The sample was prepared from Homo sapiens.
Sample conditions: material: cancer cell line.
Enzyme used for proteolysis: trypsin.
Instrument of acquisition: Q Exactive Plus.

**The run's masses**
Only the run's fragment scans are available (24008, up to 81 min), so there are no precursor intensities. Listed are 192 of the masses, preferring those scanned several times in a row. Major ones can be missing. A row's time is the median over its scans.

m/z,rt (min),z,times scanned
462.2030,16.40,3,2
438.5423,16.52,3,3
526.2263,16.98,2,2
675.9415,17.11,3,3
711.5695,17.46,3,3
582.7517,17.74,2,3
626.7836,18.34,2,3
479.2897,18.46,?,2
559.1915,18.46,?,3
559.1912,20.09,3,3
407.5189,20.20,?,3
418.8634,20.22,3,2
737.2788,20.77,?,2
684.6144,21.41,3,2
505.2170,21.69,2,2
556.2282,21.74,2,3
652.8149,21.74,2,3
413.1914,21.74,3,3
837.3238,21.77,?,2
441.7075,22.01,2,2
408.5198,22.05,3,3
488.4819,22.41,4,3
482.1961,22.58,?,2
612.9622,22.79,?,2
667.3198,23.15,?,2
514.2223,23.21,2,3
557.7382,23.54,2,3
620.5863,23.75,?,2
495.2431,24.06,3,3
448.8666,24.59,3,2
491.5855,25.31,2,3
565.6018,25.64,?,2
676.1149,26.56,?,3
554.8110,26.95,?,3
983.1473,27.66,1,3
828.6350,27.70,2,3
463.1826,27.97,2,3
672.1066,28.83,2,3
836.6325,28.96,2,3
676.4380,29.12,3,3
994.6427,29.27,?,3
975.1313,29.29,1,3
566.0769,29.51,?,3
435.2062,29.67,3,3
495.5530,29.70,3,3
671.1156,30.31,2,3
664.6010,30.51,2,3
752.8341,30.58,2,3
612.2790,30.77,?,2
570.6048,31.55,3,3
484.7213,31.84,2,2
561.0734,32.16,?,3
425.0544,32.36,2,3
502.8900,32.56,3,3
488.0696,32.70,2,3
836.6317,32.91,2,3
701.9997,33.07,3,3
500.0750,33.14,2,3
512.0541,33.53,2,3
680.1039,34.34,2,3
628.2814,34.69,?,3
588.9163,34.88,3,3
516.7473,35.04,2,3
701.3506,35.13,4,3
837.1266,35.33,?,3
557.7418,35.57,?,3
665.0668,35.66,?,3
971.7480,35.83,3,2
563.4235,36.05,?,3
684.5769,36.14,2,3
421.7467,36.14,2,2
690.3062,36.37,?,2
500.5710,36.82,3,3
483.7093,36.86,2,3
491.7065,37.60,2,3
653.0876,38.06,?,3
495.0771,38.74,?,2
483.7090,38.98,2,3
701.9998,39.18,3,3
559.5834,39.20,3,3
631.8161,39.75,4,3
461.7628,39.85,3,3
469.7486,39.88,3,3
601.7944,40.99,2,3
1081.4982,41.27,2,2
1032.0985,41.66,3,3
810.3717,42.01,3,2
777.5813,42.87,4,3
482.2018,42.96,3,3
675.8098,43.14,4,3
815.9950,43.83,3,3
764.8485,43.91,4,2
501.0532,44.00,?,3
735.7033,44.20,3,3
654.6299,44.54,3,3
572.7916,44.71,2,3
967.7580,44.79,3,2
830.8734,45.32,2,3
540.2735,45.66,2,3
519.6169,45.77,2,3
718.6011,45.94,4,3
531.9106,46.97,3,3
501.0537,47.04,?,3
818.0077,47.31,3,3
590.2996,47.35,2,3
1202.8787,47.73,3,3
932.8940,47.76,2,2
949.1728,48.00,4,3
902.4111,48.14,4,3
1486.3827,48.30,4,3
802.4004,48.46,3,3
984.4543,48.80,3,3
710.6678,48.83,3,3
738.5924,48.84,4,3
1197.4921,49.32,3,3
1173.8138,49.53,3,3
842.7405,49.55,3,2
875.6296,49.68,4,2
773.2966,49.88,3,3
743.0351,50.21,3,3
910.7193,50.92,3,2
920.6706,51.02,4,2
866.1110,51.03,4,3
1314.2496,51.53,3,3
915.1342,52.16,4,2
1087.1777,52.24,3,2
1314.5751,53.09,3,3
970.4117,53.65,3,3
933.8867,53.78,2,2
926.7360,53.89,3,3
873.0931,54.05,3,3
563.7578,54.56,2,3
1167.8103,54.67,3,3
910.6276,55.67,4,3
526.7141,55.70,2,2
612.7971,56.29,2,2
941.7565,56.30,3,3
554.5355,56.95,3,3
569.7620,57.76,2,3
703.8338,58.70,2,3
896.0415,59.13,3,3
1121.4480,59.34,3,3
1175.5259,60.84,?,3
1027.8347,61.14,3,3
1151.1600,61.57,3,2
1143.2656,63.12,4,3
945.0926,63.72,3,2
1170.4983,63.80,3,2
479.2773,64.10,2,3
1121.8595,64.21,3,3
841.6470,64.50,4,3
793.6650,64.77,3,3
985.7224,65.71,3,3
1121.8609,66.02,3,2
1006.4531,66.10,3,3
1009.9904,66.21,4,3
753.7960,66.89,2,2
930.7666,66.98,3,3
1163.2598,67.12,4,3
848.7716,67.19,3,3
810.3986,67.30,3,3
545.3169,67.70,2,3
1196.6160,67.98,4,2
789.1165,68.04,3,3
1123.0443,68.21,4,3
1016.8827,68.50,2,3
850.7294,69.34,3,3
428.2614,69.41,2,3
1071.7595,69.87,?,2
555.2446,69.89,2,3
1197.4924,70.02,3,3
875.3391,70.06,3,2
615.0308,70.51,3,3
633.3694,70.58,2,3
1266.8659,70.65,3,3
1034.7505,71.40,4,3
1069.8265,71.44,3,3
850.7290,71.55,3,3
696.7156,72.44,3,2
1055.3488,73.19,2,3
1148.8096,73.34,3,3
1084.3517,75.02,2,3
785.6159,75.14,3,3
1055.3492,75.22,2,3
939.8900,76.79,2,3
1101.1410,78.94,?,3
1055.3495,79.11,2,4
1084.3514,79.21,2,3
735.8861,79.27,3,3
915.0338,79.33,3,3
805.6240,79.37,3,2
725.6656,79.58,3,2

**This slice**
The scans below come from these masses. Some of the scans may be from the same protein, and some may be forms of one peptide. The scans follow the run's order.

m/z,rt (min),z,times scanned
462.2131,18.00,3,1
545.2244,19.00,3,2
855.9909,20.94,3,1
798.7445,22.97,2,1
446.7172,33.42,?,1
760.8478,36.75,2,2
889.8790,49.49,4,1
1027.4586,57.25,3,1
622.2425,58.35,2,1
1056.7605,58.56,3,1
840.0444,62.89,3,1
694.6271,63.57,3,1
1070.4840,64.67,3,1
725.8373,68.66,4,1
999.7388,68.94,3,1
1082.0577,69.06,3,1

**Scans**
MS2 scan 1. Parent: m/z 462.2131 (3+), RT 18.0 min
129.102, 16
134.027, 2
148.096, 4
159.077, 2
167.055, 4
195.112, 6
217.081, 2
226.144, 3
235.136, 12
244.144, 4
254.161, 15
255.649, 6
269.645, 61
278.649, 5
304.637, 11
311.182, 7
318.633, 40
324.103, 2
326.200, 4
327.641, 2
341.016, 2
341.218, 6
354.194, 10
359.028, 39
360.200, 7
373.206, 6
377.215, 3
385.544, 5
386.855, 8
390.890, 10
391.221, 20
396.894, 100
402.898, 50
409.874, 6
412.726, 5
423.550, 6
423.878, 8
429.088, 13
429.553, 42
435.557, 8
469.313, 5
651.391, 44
Putative peptide: SRS[Phospho]RS[Phospho]PGRPPK
Probability correct: 55%
Competing matches: S[Phospho]RSRS[Phospho]PGRPPK (30%)
The fragments leave the site open.
Protein: Delta(14)-sterol reductase LBR (LBR, Q14739)
Ion assignments for the first candidate:
129.102, 16 y1-H2O
134.027, 2 unknown
148.096, 4 unknown
159.077, 2 unknown
167.055, 4 unknown
195.112, 6 unknown
217.081, 2 unknown
226.144, 3 unknown
235.136, 12 b4-H3PO4++
244.144, 4 b2
254.161, 15 unknown
255.649, 6 unknown
269.645, 61 unknown
278.649, 5 unknown
304.637, 11 unknown
311.182, 7 PGR internal
318.633, 40 b5-H3PO4++
324.103, 2 unknown
326.200, 4 y6++
327.641, 2 unknown
341.016, 2 unknown
341.218, 6 y3
354.194, 10 unknown
359.028, 39 unknown
360.200, 7 unknown
373.206, 6 unknown
377.215, 3 unknown
385.544, 5 unknown
386.855, 8 unknown
390.890, 10 unknown
391.221, 20 unknown
396.894, 100 unknown
402.898, 50 unknown
409.874, 6 unknown
412.726, 5 unknown
423.550, 6 unknown
423.878, 8 unknown
429.088, 13 unknown
429.553, 42 parent-H3PO4+++
435.557, 8 unknown
469.313, 5 unknown
651.391, 44 y6

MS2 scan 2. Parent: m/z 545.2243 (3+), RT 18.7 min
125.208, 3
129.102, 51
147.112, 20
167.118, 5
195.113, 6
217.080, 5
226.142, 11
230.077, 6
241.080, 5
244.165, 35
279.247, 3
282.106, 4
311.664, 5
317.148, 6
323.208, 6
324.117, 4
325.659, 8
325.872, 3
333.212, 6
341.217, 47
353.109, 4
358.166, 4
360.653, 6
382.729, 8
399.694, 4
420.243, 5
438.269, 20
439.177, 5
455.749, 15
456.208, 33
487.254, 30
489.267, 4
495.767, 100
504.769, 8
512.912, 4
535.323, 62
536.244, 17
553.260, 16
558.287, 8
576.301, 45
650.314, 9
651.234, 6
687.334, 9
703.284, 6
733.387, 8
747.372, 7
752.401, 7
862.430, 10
Putative peptide: NDKSEEEQSS[Phospho]SSVK
Probability correct: 55%
Competing matches: NDKSEEEQS[Phospho]SSSVK (30%); anything else (15%)
The fragments leave the site open.
Protein: Heterogeneous nuclear ribonucleoproteins C1/C2 (HNRNPC, P07910)
Ion assignments for the first candidate:
125.208, 3 unknown
129.102, 51 y1-H2O
147.112, 20 y1
167.118, 5 unknown
195.113, 6 unknown
217.080, 5 unknown
226.142, 11 unknown
230.077, 6 b2
241.080, 5 unknown
244.165, 35 unknown
279.247, 3 unknown
282.106, 4 unknown
311.664, 5 unknown
317.148, 6 unknown
323.208, 6 unknown
324.117, 4 unknown
325.659, 8 unknown
325.872, 3 unknown
333.212, 6 y3
341.217, 47 unknown
353.109, 4 unknown
358.166, 4 b3
360.653, 6 unknown
382.729, 8 unknown
399.694, 4 unknown
420.243, 5 y4
438.269, 20 unknown
439.177, 5 unknown
455.749, 15 unknown
456.208, 33 unknown
487.254, 30 unknown
489.267, 4 y5-H3PO4
495.767, 100 unknown
504.769, 8 unknown
512.912, 4 unknown
535.323, 62 unknown
536.244, 17 unknown
553.260, 16 unknown
558.287, 8 unknown
576.301, 45 y6-H3PO4
650.314, 9 unknown
651.234, 6 b11++
687.334, 9 unknown
703.284, 6 b6
733.387, 8 unknown
747.372, 7 unknown
752.401, 7 unknown
862.430, 10 unknown

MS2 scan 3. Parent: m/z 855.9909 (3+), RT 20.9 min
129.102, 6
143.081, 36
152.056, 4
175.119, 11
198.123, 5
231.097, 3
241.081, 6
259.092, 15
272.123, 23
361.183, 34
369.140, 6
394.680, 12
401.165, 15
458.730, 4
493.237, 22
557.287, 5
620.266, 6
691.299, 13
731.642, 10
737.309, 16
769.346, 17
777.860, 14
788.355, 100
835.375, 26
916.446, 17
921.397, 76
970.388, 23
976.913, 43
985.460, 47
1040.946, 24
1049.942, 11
Putative peptide: AAEEQGDDQDS[Phospho]EKS[Phospho]KPAGSDGER
Probability correct: 99%
Competing matches: none found
Protein: Heterogeneous nuclear ribonucleoprotein U-like protein 2 (HNRNPUL2, Q1KMD3)
Ion assignments:
129.102, 6 unknown
143.081, 36 b2
152.056, 4 unknown
175.119, 11 y1
198.123, 5 unknown
231.097, 3 EE-CO internal
241.081, 6 EE-H2O internal
259.092, 15 EE internal
272.123, 23 b3
361.183, 34 y3
369.140, 6 unknown
394.680, 12 y8++
401.165, 15 b4
458.730, 4 y9++
493.237, 22 y10-H3PO4++
557.287, 5 y11-H3PO4++
620.266, 6 y6
691.299, 13 y7
731.642, 10 unknown
737.309, 16 unknown
769.346, 17 unknown
777.860, 14 unknown
788.355, 100 y8
835.375, 26 unknown
916.446, 17 y9
921.397, 76 unknown
970.388, 23 y18-H3PO4++
976.913, 43 unknown
985.460, 47 y10-H3PO4
1040.946, 24 unknown
1049.942, 11 unknown

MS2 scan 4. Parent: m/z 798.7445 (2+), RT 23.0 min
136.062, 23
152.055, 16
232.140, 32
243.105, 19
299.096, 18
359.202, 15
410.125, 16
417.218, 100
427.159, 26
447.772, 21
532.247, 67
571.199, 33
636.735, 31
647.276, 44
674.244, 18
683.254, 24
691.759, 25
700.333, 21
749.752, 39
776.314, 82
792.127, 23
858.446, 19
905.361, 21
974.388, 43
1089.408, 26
Putative peptide: AGNS[Phospho]DS[Phospho]EEDDANGR
Probability correct: 99%
Competing matches: none found
Protein: WASH complex subunit 2A (WASHC2A, Q641Q2) (or a close relative)
Ion assignments:
136.062, 23 unknown
152.055, 16 unknown
232.140, 32 y2
243.105, 19 b3
299.096, 18 unknown
359.202, 15 unknown
410.125, 16 unknown
417.218, 100 y4
427.159, 26 b5-H3PO4
447.772, 21 unknown
532.247, 67 y5
571.199, 33 unknown
636.735, 31 unknown
647.276, 44 y6
674.244, 18 unknown
683.254, 24 unknown
691.759, 25 unknown
700.333, 21 unknown
749.752, 39 parent-H3PO4++
776.314, 82 y7
792.127, 23 unknown
858.446, 19 unknown
905.361, 21 y8
974.388, 43 y9-H3PO4
1089.408, 26 y10-H3PO4

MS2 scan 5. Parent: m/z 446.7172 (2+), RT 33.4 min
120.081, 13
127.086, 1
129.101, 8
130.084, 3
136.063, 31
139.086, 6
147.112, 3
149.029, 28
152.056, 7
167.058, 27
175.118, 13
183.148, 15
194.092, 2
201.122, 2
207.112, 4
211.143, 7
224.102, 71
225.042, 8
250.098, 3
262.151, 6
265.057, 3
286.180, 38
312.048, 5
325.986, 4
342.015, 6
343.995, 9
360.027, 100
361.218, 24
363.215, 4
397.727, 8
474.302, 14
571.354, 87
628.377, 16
Putative peptide: S[Phospho]PGPIVSR
Probability correct: 99%
Competing matches: none found
Protein: Zinc finger C3HC-type protein 1 (ZC3HC1, Q86WB0)
Ion assignments:
120.081, 13 unknown
127.086, 1 unknown
129.101, 8 unknown
130.084, 3 unknown
136.063, 31 unknown
139.086, 6 unknown
147.112, 3 unknown
149.029, 28 unknown
152.056, 7 unknown
167.058, 27 unknown
175.118, 13 y1
183.148, 15 PI-CO internal
194.092, 2 unknown
201.122, 2 unknown
207.112, 4 unknown
211.143, 7 PI internal
224.102, 71 b3-H3PO4
225.042, 8 unknown
250.098, 3 unknown
262.151, 6 y2
265.057, 3 b2
286.180, 38 y5++
312.048, 5 unknown
325.986, 4 unknown
342.015, 6 unknown
343.995, 9 unknown
360.027, 100 unknown
361.218, 24 y3
363.215, 4 y7++
397.727, 8 parent-H3PO4++
474.302, 14 y4
571.354, 87 y5
628.377, 16 y6

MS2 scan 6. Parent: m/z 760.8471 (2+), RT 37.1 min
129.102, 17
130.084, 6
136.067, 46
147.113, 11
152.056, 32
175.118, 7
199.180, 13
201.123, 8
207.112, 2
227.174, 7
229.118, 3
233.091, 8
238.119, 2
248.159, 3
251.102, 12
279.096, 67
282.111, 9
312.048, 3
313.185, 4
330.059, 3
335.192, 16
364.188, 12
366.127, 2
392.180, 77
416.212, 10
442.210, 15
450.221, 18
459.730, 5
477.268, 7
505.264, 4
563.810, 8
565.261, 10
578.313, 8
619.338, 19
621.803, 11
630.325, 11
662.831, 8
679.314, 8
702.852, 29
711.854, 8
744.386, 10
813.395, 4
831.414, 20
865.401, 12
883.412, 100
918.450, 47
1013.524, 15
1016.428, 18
Putative peptide: YDIISS[Phospho]PSKDSTK
Probability correct: 75%
Competing matches: YDIISSPS[Phospho]KDSTK (25%)
The fragments leave the site open.
Protein: Nipped-B-like protein (NIPBL, Q6KC79)
Ion assignments for the first candidate:
129.102, 17 y1-H2O
130.084, 6 y1-NH3
136.067, 46 unknown
147.113, 11 y1
152.056, 32 unknown
175.118, 7 unknown
199.180, 13 II-CO internal
201.123, 8 IS internal
207.112, 2 unknown
227.174, 7 II internal
229.118, 3 DI internal
233.091, 8 unknown
238.119, 2 unknown
248.159, 3 y2
251.102, 12 a2
279.096, 67 b2
282.111, 9 unknown
312.048, 3 unknown
313.185, 4 PSK internal
330.059, 3 unknown
335.192, 16 y3
364.188, 12 a3
366.127, 2 unknown
392.180, 77 b3
416.212, 10 y8-H3PO4++
442.210, 15 unknown
450.221, 18 y4
459.730, 5 y9-H3PO4++
477.268, 7 a4
505.264, 4 b4
563.810, 8 unknown
565.261, 10 y10++
578.313, 8 y5
619.338, 19 unknown
621.803, 11 y11++
630.325, 11 y12-H3PO4++
662.831, 8 unknown
679.314, 8 y12++
702.852, 29 unknown
711.854, 8 parent-H3PO4++
744.386, 10 y7-H2O
813.395, 4 unknown
831.414, 20 y8-H3PO4
865.401, 12 unknown
883.412, 100 unknown
918.450, 47 y9-H3PO4
1013.524, 15 unknown
1016.428, 18 y9

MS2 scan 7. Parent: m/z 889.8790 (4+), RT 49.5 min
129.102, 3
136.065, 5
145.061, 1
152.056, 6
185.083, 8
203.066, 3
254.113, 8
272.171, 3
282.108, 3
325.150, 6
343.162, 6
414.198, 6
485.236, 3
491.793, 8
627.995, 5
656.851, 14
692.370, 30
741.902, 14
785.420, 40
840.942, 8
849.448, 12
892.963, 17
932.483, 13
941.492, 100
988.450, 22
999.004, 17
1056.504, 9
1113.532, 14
Putative peptide: DSS[Phospho]GQEDETQSSNDDPSQSVASQDAQEIIRPR
Probability correct: 35%
Competing matches: DSSGQEDETQSS[Phospho]NDDPSQSVASQDAQEIIRPR (25%); DSSGQEDETQS[Phospho]SNDDPSQSVASQDAQEIIRPR (15%); DSSGQEDET[Phospho]QSSNDDPSQSVASQDAQEIIRPR (10%); anything else (15%)
The fragments leave the site open.
Protein: Mesoderm induction early response protein 1 (MIER1, Q8N108)
Ion assignments for the first candidate:
129.102, 3 unknown
136.065, 5 unknown
145.061, 1 unknown
152.056, 6 unknown
185.083, 8 unknown
203.066, 3 b2
254.113, 8 unknown
272.171, 3 y2
282.108, 3 unknown
325.150, 6 unknown
343.162, 6 unknown
414.198, 6 unknown
485.236, 3 unknown
491.793, 8 y8++
627.995, 5 y17+++
656.851, 14 y11++
692.370, 30 y12++
741.902, 14 y13++
785.420, 40 y14++
840.942, 8 y15-NH3++
849.448, 12 y15++
892.963, 17 y16++
932.483, 13 y17-H2O++
941.492, 100 y17++
988.450, 22 unknown
999.004, 17 y18++
1056.504, 9 unknown
1113.532, 14 y20++

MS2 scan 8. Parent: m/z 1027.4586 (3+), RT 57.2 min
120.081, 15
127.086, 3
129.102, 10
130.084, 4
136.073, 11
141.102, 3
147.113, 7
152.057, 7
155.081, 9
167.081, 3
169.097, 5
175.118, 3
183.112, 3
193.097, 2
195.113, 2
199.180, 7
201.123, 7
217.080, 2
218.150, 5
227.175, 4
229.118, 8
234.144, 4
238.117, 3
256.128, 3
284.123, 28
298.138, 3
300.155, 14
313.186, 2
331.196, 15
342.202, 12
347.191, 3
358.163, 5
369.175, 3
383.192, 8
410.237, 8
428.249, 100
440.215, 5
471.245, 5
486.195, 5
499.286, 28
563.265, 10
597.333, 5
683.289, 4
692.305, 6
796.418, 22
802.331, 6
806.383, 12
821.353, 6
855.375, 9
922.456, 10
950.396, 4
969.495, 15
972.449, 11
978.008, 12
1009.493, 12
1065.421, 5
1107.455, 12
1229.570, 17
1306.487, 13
Putative peptide: LIDLEDSADVGDQPGEVGYSGS[Phospho]PAEAPPSK
Probability correct: 85%
Competing matches: anything else (15%)
Protein: RalBP1-associated Eps domain-containing protein 1 (REPS1, Q96D71)
Ion assignments:
120.081, 15 unknown
127.086, 3 PG-CO internal
129.102, 10 y1-H2O
130.084, 4 y1-NH3
136.073, 11 unknown
141.102, 3 PA-CO internal
147.113, 7 y1
152.057, 7 unknown
155.081, 9 PG internal
167.081, 3 unknown
169.097, 5 PA internal
175.118, 3 unknown
183.112, 3 unknown
193.097, 2 unknown
195.113, 2 PP internal
199.180, 7 a2
201.123, 7 ID-CO internal
217.080, 2 unknown
218.150, 5 unknown
227.175, 4 b2
229.118, 8 ID internal
234.144, 4 y2
238.117, 3 unknown
256.128, 3 unknown
284.123, 28 PGE internal
298.138, 3 PAE internal
300.155, 14 unknown
313.186, 2 y3-H2O
331.196, 15 y3
342.202, 12 b3
347.191, 3 unknown
358.163, 5 DLE internal
369.175, 3 PAEA internal
383.192, 8 PGEV internal
410.237, 8 y4-H2O
428.249, 100 y4
440.215, 5 PGEVG internal
471.245, 5 IDLE internal
486.195, 5 unknown
499.286, 28 y5
563.265, 10 unknown
597.333, 5 unknown
683.289, 4 unknown
692.305, 6 unknown
796.418, 22 y8
802.331, 6 unknown
806.383, 12 y17-H3PO4++
821.353, 6 unknown
855.375, 9 y17++
922.456, 10 y10-H3PO4
950.396, 4 unknown
969.495, 15 unknown
972.449, 11 b9
978.008, 12 unknown
1009.493, 12 y11-H3PO4
1065.421, 5 unknown
1107.455, 12 unknown
1229.570, 17 y13-H3PO4
1306.487, 13 unknown

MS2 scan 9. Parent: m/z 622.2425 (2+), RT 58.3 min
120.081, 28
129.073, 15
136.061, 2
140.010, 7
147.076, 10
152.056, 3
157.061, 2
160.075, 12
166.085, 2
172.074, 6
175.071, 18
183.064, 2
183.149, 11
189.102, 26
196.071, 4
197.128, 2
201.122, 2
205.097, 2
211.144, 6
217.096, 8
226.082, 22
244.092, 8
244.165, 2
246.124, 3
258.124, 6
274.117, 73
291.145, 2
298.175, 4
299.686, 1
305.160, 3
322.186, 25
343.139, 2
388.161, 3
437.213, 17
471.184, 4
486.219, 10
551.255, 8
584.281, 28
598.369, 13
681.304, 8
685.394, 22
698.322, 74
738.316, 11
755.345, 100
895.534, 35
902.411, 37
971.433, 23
Putative peptide: SSS[Phospho]FGNFDRF
Probability correct: 99%
Competing matches: none found
Protein: SAM domain-containing protein SAMSN-1 (SAMSN1, Q9NSI8)
Ion assignments:
120.081, 28 imm. F
129.073, 15 unknown
136.061, 2 unknown
140.010, 7 unknown
147.076, 10 a2
152.056, 3 unknown
157.061, 2 b2-H2O
160.075, 12 unknown
166.085, 2 y1
172.074, 6 unknown
175.071, 18 b2
183.064, 2 unknown
183.149, 11 unknown
189.102, 26 unknown
196.071, 4 unknown
197.128, 2 unknown
201.122, 2 unknown
205.097, 2 FG internal
211.144, 6 unknown
217.096, 8 unknown
226.082, 22 unknown
244.092, 8 b3-H3PO4
244.165, 2 unknown
246.124, 3 unknown
258.124, 6 unknown
274.117, 73 unknown
291.145, 2 unknown
298.175, 4 unknown
299.686, 1 unknown
305.160, 3 y2-NH3
322.186, 25 y2
343.139, 2 unknown
388.161, 3 unknown
437.213, 17 y3
471.184, 4 unknown
486.219, 10 y8-H3PO4++
551.255, 8 unknown
584.281, 28 y4
598.369, 13 unknown
681.304, 8 unknown
685.394, 22 unknown
698.322, 74 y5
738.316, 11 y6-NH3
755.345, 100 y6
895.534, 35 unknown
902.411, 37 y7
971.433, 23 y8-H3PO4

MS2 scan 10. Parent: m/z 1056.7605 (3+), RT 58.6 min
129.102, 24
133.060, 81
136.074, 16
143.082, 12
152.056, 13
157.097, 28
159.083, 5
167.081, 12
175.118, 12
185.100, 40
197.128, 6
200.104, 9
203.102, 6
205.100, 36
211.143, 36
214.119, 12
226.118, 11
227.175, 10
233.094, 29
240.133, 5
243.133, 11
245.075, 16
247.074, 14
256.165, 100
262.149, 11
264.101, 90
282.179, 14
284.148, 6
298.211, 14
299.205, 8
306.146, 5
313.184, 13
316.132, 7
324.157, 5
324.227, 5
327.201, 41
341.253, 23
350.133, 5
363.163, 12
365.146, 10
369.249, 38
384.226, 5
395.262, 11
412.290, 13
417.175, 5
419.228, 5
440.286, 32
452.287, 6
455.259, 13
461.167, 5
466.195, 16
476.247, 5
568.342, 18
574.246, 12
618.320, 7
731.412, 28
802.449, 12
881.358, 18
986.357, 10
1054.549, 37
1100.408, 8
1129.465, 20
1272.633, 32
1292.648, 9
Putative peptide: AALLAQYADVTDEEDEADEKDDS[Phospho]GATTMN
Probability correct: 60%
Competing matches: AALLAQYADVT[Phospho]DEEDEADEKDDSGATTMN (25%)
The fragments leave the site open.
Protein: Coiled-coil domain-containing protein 43 (CCDC43, Q96MW1)
Ion assignments for the first candidate:
129.102, 24 unknown
133.060, 81 y1
136.074, 16 imm. Y
143.082, 12 b2
152.056, 13 unknown
157.097, 28 unknown
159.083, 5 unknown
167.081, 12 unknown
175.118, 12 unknown
185.100, 40 unknown
197.128, 6 unknown
200.104, 9 unknown
203.102, 6 unknown
205.100, 36 unknown
211.143, 36 unknown
214.119, 12 unknown
226.118, 11 unknown
227.175, 10 unknown
233.094, 29 unknown
240.133, 5 unknown
243.133, 11 unknown
245.075, 16 unknown
247.074, 14 y2-NH3
256.165, 100 b3
262.149, 11 unknown
264.101, 90 y2
282.179, 14 unknown
284.148, 6 unknown
298.211, 14 ALL internal
299.205, 8 unknown
306.146, 5 unknown
313.184, 13 LAQ internal
316.132, 7 unknown
324.157, 5 unknown
324.227, 5 unknown
327.201, 41 unknown
341.253, 23 a4
350.133, 5 YAD internal
363.163, 12 AQY internal
365.146, 10 y3
369.249, 38 b4
384.226, 5 unknown
395.262, 11 unknown
412.290, 13 a5
417.175, 5 unknown
419.228, 5 unknown
440.286, 32 b5
452.287, 6 unknown
455.259, 13 unknown
461.167, 5 unknown
466.195, 16 y4
476.247, 5 LAQY internal
568.342, 18 b6
574.246, 12 unknown
618.320, 7 unknown
731.412, 28 b7
802.449, 12 b8
881.358, 18 unknown
986.357, 10 unknown
1054.549, 37 unknown
1100.408, 8 unknown
1129.465, 20 unknown
1272.633, 32 unknown
1292.648, 9 unknown

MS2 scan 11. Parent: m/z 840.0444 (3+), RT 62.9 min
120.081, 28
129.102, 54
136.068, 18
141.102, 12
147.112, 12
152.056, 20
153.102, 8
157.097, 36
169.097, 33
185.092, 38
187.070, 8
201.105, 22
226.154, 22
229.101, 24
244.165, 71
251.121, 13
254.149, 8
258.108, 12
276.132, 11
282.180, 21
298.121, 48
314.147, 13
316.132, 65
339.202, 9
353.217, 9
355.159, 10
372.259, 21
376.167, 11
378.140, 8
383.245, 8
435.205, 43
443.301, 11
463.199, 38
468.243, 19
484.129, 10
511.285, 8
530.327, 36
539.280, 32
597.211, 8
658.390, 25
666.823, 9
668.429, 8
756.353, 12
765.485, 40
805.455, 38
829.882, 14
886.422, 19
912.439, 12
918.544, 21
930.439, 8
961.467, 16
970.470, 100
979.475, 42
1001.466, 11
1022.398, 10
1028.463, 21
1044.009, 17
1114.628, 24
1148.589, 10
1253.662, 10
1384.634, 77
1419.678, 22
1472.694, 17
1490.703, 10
Putative peptide: SPMFPALGEASS[Phospho]DDDLFQSAKPK
Probability correct: 90%
Competing matches: SPMFPALGEAS[Phospho]SDDDLFQSAKPK (5%)
The fragments leave the site open.
Protein: WASH complex subunit 2A (WASHC2A, Q641Q2) (or a close relative)
Ion assignments for the first candidate:
120.081, 28 imm. F
129.102, 54 y1-H2O
136.068, 18 unknown
141.102, 12 PA-CO internal
147.112, 12 y1
152.056, 20 unknown
153.102, 8 unknown
157.097, 36 a2
169.097, 33 PA internal
185.092, 38 b2
187.070, 8 GE internal
201.105, 22 PM-CO internal
226.154, 22 y2-H2O
229.101, 24 PM internal
244.165, 71 y2
251.121, 13 unknown
254.149, 8 unknown
258.108, 12 GEA internal
276.132, 11 FQ internal
282.180, 21 PAL internal
298.121, 48 b3-H2O
314.147, 13 unknown
316.132, 65 b3
339.202, 9 PALG internal
353.217, 9 unknown
355.159, 10 unknown
372.259, 21 y3
376.167, 11 PMF internal
378.140, 8 unknown
383.245, 8 unknown
435.205, 43 a4
443.301, 11 y4
463.199, 38 b4
468.243, 19 PALGE internal
484.129, 10 unknown
511.285, 8 unknown
530.327, 36 y5
539.280, 32 PALGEA internal
597.211, 8 unknown
658.390, 25 y6
666.823, 9 y12-H3PO4++
668.429, 8 unknown
756.353, 12 unknown
765.485, 40 unknown
805.455, 38 y7
829.882, 14 unknown
886.422, 19 unknown
912.439, 12 unknown
918.544, 21 y8
930.439, 8 b9
961.467, 16 unknown
970.470, 100 unknown
979.475, 42 y19-H3PO4++
1001.466, 11 b10
1022.398, 10 unknown
1028.463, 21 y19++
1044.009, 17 unknown
1114.628, 24 unknown
1148.589, 10 y10
1253.662, 10 unknown
1384.634, 77 unknown
1419.678, 22 y13-H3PO4
1472.694, 17 unknown
1490.703, 10 y14-H3PO4

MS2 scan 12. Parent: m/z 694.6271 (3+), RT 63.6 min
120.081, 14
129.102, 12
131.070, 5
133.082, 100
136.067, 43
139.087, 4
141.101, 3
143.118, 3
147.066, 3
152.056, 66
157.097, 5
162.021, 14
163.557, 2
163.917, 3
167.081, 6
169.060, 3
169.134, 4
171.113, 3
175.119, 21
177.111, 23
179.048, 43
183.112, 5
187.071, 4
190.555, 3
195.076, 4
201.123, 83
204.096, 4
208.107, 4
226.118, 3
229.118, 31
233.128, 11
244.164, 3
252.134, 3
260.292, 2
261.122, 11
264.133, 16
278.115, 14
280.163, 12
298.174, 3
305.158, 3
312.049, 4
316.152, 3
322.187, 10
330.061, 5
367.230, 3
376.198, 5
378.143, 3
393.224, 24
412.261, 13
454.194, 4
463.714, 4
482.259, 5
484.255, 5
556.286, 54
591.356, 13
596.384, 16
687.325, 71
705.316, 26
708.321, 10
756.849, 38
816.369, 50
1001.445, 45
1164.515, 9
Putative peptide: DLSSS[Phospho]PPGPYGQEMYAFR
Probability correct: 70%
Competing matches: DLSS[Phospho]SPPGPYGQEMYAFR (20%)
The fragments leave the site open.
Protein: 5'-AMP-activated protein kinase subunit beta-2 (PRKAB2, O43741)
Ion assignments for the first candidate:
120.081, 14 imm. F
129.102, 12 unknown
131.070, 5 unknown
133.082, 100 unknown
136.067, 43 unknown
139.087, 4 unknown
141.101, 3 unknown
143.118, 3 unknown
147.066, 3 unknown
152.056, 66 unknown
157.097, 5 unknown
162.021, 14 unknown
163.557, 2 unknown
163.917, 3 unknown
167.081, 6 unknown
169.060, 3 unknown
169.134, 4 unknown
171.113, 3 unknown
175.119, 21 y1
177.111, 23 unknown
179.048, 43 unknown
183.112, 5 unknown
187.071, 4 unknown
190.555, 3 unknown
195.076, 4 unknown
201.123, 83 a2
204.096, 4 unknown
208.107, 4 unknown
226.118, 3 unknown
229.118, 31 b2
233.128, 11 PY-CO internal
244.164, 3 unknown
252.134, 3 PPG internal
260.292, 2 unknown
261.122, 11 PY internal
264.133, 16 unknown
278.115, 14 unknown
280.163, 12 unknown
298.174, 3 unknown
305.158, 3 y2-NH3
312.049, 4 unknown
316.152, 3 b3
322.187, 10 y2
330.061, 5 unknown
367.230, 3 unknown
376.198, 5 y3-NH3
378.143, 3 unknown
393.224, 24 y3
412.261, 13 unknown
454.194, 4 unknown
463.714, 4 y7-H2O++
482.259, 5 unknown
484.255, 5 unknown
556.286, 54 y4
591.356, 13 unknown
596.384, 16 unknown
687.325, 71 y5
705.316, 26 unknown
708.321, 10 y12++
756.849, 38 y13++
816.369, 50 y6
1001.445, 45 y8
1164.515, 9 y9

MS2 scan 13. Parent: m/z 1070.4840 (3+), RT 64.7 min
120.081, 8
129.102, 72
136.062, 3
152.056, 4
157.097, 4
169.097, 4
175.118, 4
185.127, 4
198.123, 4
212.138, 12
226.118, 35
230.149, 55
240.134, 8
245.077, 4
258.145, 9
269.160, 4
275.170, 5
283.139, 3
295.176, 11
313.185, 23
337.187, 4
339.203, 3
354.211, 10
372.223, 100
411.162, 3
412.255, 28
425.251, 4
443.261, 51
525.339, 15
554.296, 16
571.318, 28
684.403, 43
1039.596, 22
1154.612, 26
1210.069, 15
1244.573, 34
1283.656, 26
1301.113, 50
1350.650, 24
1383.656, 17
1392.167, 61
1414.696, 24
Putative peptide: TKT[Phospho]VLS[Phospho]LFDEEEDKMEDQNIIQAPQK
Probability correct: 90%
Competing matches: T[Phospho]KTVLS[Phospho]LFDEEEDKMEDQNIIQAPQK (10%)
The fragments leave the site open.
Protein: WASH complex subunit 2A (WASHC2A, Q641Q2) (or a close relative)
Ion assignments for the first candidate:
120.081, 8 imm. F
129.102, 72 y1-H2O
136.062, 3 unknown
152.056, 4 unknown
157.097, 4 b3-H3PO4++
169.097, 4 AP internal
175.118, 4 unknown
185.127, 4 unknown
198.123, 4 PQ-CO internal
212.138, 12 b2-H2O
226.118, 35 PQ internal
230.149, 55 b2
240.134, 8 unknown
245.077, 4 DE internal
258.145, 9 y2-NH3
269.160, 4 unknown
275.170, 5 y2
283.139, 3 unknown
295.176, 11 unknown
313.185, 23 b3-H3PO4
337.187, 4 unknown
339.203, 3 unknown
354.211, 10 y3-H2O
372.223, 100 y3
411.162, 3 b3
412.255, 28 b4-H3PO4
425.251, 4 y4-H2O
443.261, 51 y4
525.339, 15 b5-H3PO4
554.296, 16 y5-NH3
571.318, 28 y5
684.403, 43 y6
1039.596, 22 y9
1154.612, 26 y10
1210.069, 15 unknown
1244.573, 34 unknown
1283.656, 26 y11
1301.113, 50 unknown
1350.650, 24 unknown
1383.656, 17 unknown
1392.167, 61 unknown
1414.696, 24 y12

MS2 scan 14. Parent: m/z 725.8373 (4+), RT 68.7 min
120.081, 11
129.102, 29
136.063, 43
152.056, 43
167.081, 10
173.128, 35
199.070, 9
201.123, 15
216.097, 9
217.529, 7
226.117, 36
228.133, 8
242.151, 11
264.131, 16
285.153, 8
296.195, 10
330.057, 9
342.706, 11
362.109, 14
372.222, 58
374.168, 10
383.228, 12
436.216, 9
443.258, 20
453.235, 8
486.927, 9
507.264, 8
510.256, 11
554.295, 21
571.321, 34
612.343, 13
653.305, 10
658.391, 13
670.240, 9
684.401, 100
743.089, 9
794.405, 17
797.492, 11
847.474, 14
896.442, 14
Compared with scan 13, the neutral mass is about 309.11 Da lighter. Recurring here: that scan's y3, y4, y5 and y6.
Putative peptide: TVLS[Phospho]LFDEEEDKMEDQNIIQAPQK
Probability correct: 85%
Competing matches: T[Phospho]VLSLFDEEEDKMEDQNIIQAPQK (5%)
The fragments leave the site open.
Protein: WASH complex subunit 2A (WASHC2A, Q641Q2) (or a close relative)
Ion assignments for the first candidate:
120.081, 11 imm. F
129.102, 29 y1-H2O
136.063, 43 unknown
152.056, 43 unknown
167.081, 10 unknown
173.128, 35 a2
199.070, 9 unknown
201.123, 15 b2
216.097, 9 unknown
217.529, 7 unknown
226.117, 36 PQ internal
228.133, 8 NI internal
242.151, 11 IQ internal
264.131, 16 unknown
285.153, 8 unknown
296.195, 10 b3-H2O
330.057, 9 unknown
342.706, 11 y6++
362.109, 14 unknown
372.222, 58 y3
374.168, 10 unknown
383.228, 12 b4-H3PO4
436.216, 9 unknown
443.258, 20 y4
453.235, 8 unknown
486.927, 9 unknown
507.264, 8 unknown
510.256, 11 unknown
554.295, 21 y5-NH3
571.321, 34 y5
612.343, 13 unknown
653.305, 10 unknown
658.391, 13 unknown
670.240, 9 unknown
684.401, 100 y6
743.089, 9 unknown
794.405, 17 unknown
797.492, 11 y7
847.474, 14 unknown
896.442, 14 unknown

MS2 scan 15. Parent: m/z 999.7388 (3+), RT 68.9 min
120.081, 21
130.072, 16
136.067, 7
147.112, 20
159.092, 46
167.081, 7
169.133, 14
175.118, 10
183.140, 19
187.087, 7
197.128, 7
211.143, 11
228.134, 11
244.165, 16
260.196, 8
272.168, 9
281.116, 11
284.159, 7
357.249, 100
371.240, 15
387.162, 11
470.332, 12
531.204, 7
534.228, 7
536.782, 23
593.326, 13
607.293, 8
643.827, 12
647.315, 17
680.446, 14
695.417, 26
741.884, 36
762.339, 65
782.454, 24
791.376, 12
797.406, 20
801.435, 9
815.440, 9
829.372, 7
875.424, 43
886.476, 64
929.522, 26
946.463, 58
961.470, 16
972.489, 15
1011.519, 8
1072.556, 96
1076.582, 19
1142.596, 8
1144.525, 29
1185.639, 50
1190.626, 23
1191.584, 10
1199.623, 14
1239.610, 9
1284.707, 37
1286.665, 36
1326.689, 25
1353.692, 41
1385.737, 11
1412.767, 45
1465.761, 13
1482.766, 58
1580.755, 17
Putative peptide: RDDFLDLAES[Phospho]PNAS[Phospho]DTEC[Carbamidomethyl]SDEIPLK
Probability correct: 70%
Competing matches: RDDFLDLAES[Phospho]PNASDT[Phospho]EC[Carbamidomethyl]SDEIPLK (25%)
The fragments leave the site open.
Protein: GRAM domain-containing protein 4 (GRAMD4, Q6IC98)
Ion assignments for the first candidate:
120.081, 21 imm. F
130.072, 16 unknown
136.067, 7 unknown
147.112, 20 y1
159.092, 46 unknown
167.081, 7 unknown
169.133, 14 unknown
175.118, 10 unknown
183.140, 19 unknown
187.087, 7 unknown
197.128, 7 unknown
211.143, 11 unknown
228.134, 11 unknown
244.165, 16 unknown
260.196, 8 y2
272.168, 9 unknown
281.116, 11 unknown
284.159, 7 unknown
357.249, 100 y3
371.240, 15 unknown
387.162, 11 b3
470.332, 12 y4
531.204, 7 unknown
534.228, 7 b4
536.782, 23 unknown
593.326, 13 unknown
607.293, 8 unknown
643.827, 12 unknown
647.315, 17 b5
680.446, 14 unknown
695.417, 26 unknown
741.884, 36 unknown
762.339, 65 b6
782.454, 24 unknown
791.376, 12 unknown
797.406, 20 unknown
801.435, 9 y7
815.440, 9 unknown
829.372, 7 y15-H3PO4++
875.424, 43 b7
886.476, 64 unknown
929.522, 26 unknown
946.463, 58 b8
961.470, 16 y8
972.489, 15 unknown
1011.519, 8 unknown
1072.556, 96 unknown
1076.582, 19 unknown
1142.596, 8 unknown
1144.525, 29 b10-H3PO4
1185.639, 50 unknown
1190.626, 23 unknown
1191.584, 10 unknown
1199.623, 14 unknown
1239.610, 9 unknown
1284.707, 37 unknown
1286.665, 36 unknown
1326.689, 25 unknown
1353.692, 41 unknown
1385.737, 11 unknown
1412.767, 45 unknown
1465.761, 13 unknown
1482.766, 58 unknown
1580.755, 17 unknown

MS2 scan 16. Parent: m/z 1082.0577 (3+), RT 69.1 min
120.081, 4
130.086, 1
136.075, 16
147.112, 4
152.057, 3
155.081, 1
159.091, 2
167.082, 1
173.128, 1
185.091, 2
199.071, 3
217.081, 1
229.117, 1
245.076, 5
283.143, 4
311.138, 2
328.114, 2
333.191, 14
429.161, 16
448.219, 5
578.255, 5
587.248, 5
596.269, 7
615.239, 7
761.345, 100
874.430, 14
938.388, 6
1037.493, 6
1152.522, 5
Putative peptide: YFDTNS[Phospho]EVEEES[Phospho]EEDEDYIPSEDWK
Probability correct: 50%
Competing matches: YFDT[Phospho]NSEVEEES[Phospho]EEDEDYIPSEDWK (35%); anything else (15%)
The fragments leave the site open.
Protein: Mesoderm induction early response protein 1 (MIER1, Q8N108)
Ion assignments for the first candidate:
120.081, 4 imm. F
130.086, 1 y1-NH3
136.075, 16 imm. Y
147.112, 4 y1
152.057, 3 unknown
155.081, 1 unknown
159.091, 2 imm. W
167.082, 1 PS-H2O internal
173.128, 1 unknown
185.091, 2 PS internal
199.071, 3 DT-H2O internal
217.081, 1 DT internal
229.117, 1 EV internal
245.076, 5 ED internal
283.143, 4 a2
311.138, 2 b2
328.114, 2 unknown
333.191, 14 y2
429.161, 16 PSED internal
448.219, 5 y3
578.255, 5 unknown
587.248, 5 unknown
596.269, 7 unknown
615.239, 7 PSEDW internal
761.345, 100 y6
874.430, 14 y7
938.388, 6 b8-H3PO4
1037.493, 6 y8
1152.522, 5 y9

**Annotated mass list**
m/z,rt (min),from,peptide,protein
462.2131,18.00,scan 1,SRS[Phospho]RS[Phospho]PGRPPK (site uncertain),LBR
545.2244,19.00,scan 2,NDKSEEEQSS[Phospho]SSVK (site uncertain),HNRNPC
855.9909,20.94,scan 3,AAEEQGDDQDS[Phospho]EKS[Phospho]KPAGSDGER,HNRNPUL2
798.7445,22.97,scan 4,AGNS[Phospho]DS[Phospho]EEDDANGR,WASHC2A (or a close relative)
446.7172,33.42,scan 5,S[Phospho]PGPIVSR,ZC3HC1
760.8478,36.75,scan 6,YDIISS[Phospho]PSKDSTK (site uncertain),NIPBL
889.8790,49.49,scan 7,DSS[Phospho]GQEDETQSSNDDPSQSVASQDAQEIIRPR (site uncertain),MIER1
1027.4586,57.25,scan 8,LIDLEDSADVGDQPGEVGYSGS[Phospho]PAEAPPSK,REPS1
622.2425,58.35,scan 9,SSS[Phospho]FGNFDRF,SAMSN1
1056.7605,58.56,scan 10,AALLAQYADVTDEEDEADEKDDS[Phospho]GATTMN (site uncertain),CCDC43
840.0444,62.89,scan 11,SPMFPALGEASS[Phospho]DDDLFQSAKPK (site uncertain),WASHC2A (or a close relative)
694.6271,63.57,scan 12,DLSSS[Phospho]PPGPYGQEMYAFR (site uncertain),PRKAB2
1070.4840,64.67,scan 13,TKT[Phospho]VLS[Phospho]LFDEEEDKMEDQNIIQAPQK (site uncertain),WASHC2A (or a close relative)
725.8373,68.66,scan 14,TVLS[Phospho]LFDEEEDKMEDQNIIQAPQK (site uncertain),WASHC2A (or a close relative)
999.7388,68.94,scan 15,RDDFLDLAES[Phospho]PNAS[Phospho]DTEC[Carbamidomethyl]SDEIPLK (site uncertain),GRAMD4
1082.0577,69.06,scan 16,YFDTNS[Phospho]EVEEES[Phospho]EEDEDYIPSEDWK (site uncertain),MIER1

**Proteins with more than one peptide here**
- Scans 4, 11, 13 and 14: 4 peptides of WASH complex subunit 2A (WASHC2A, Q641Q2). These scans cover residues 155-168, 797-822 and 1169-1191 of its 1341 residues. Each could also come from a close relative.
- Scans 7 and 16: 2 peptides of Mesoderm induction early response protein 1 (MIER1, Q8N108). These scans cover residues 120-151 and 155-179 of its 512 residues.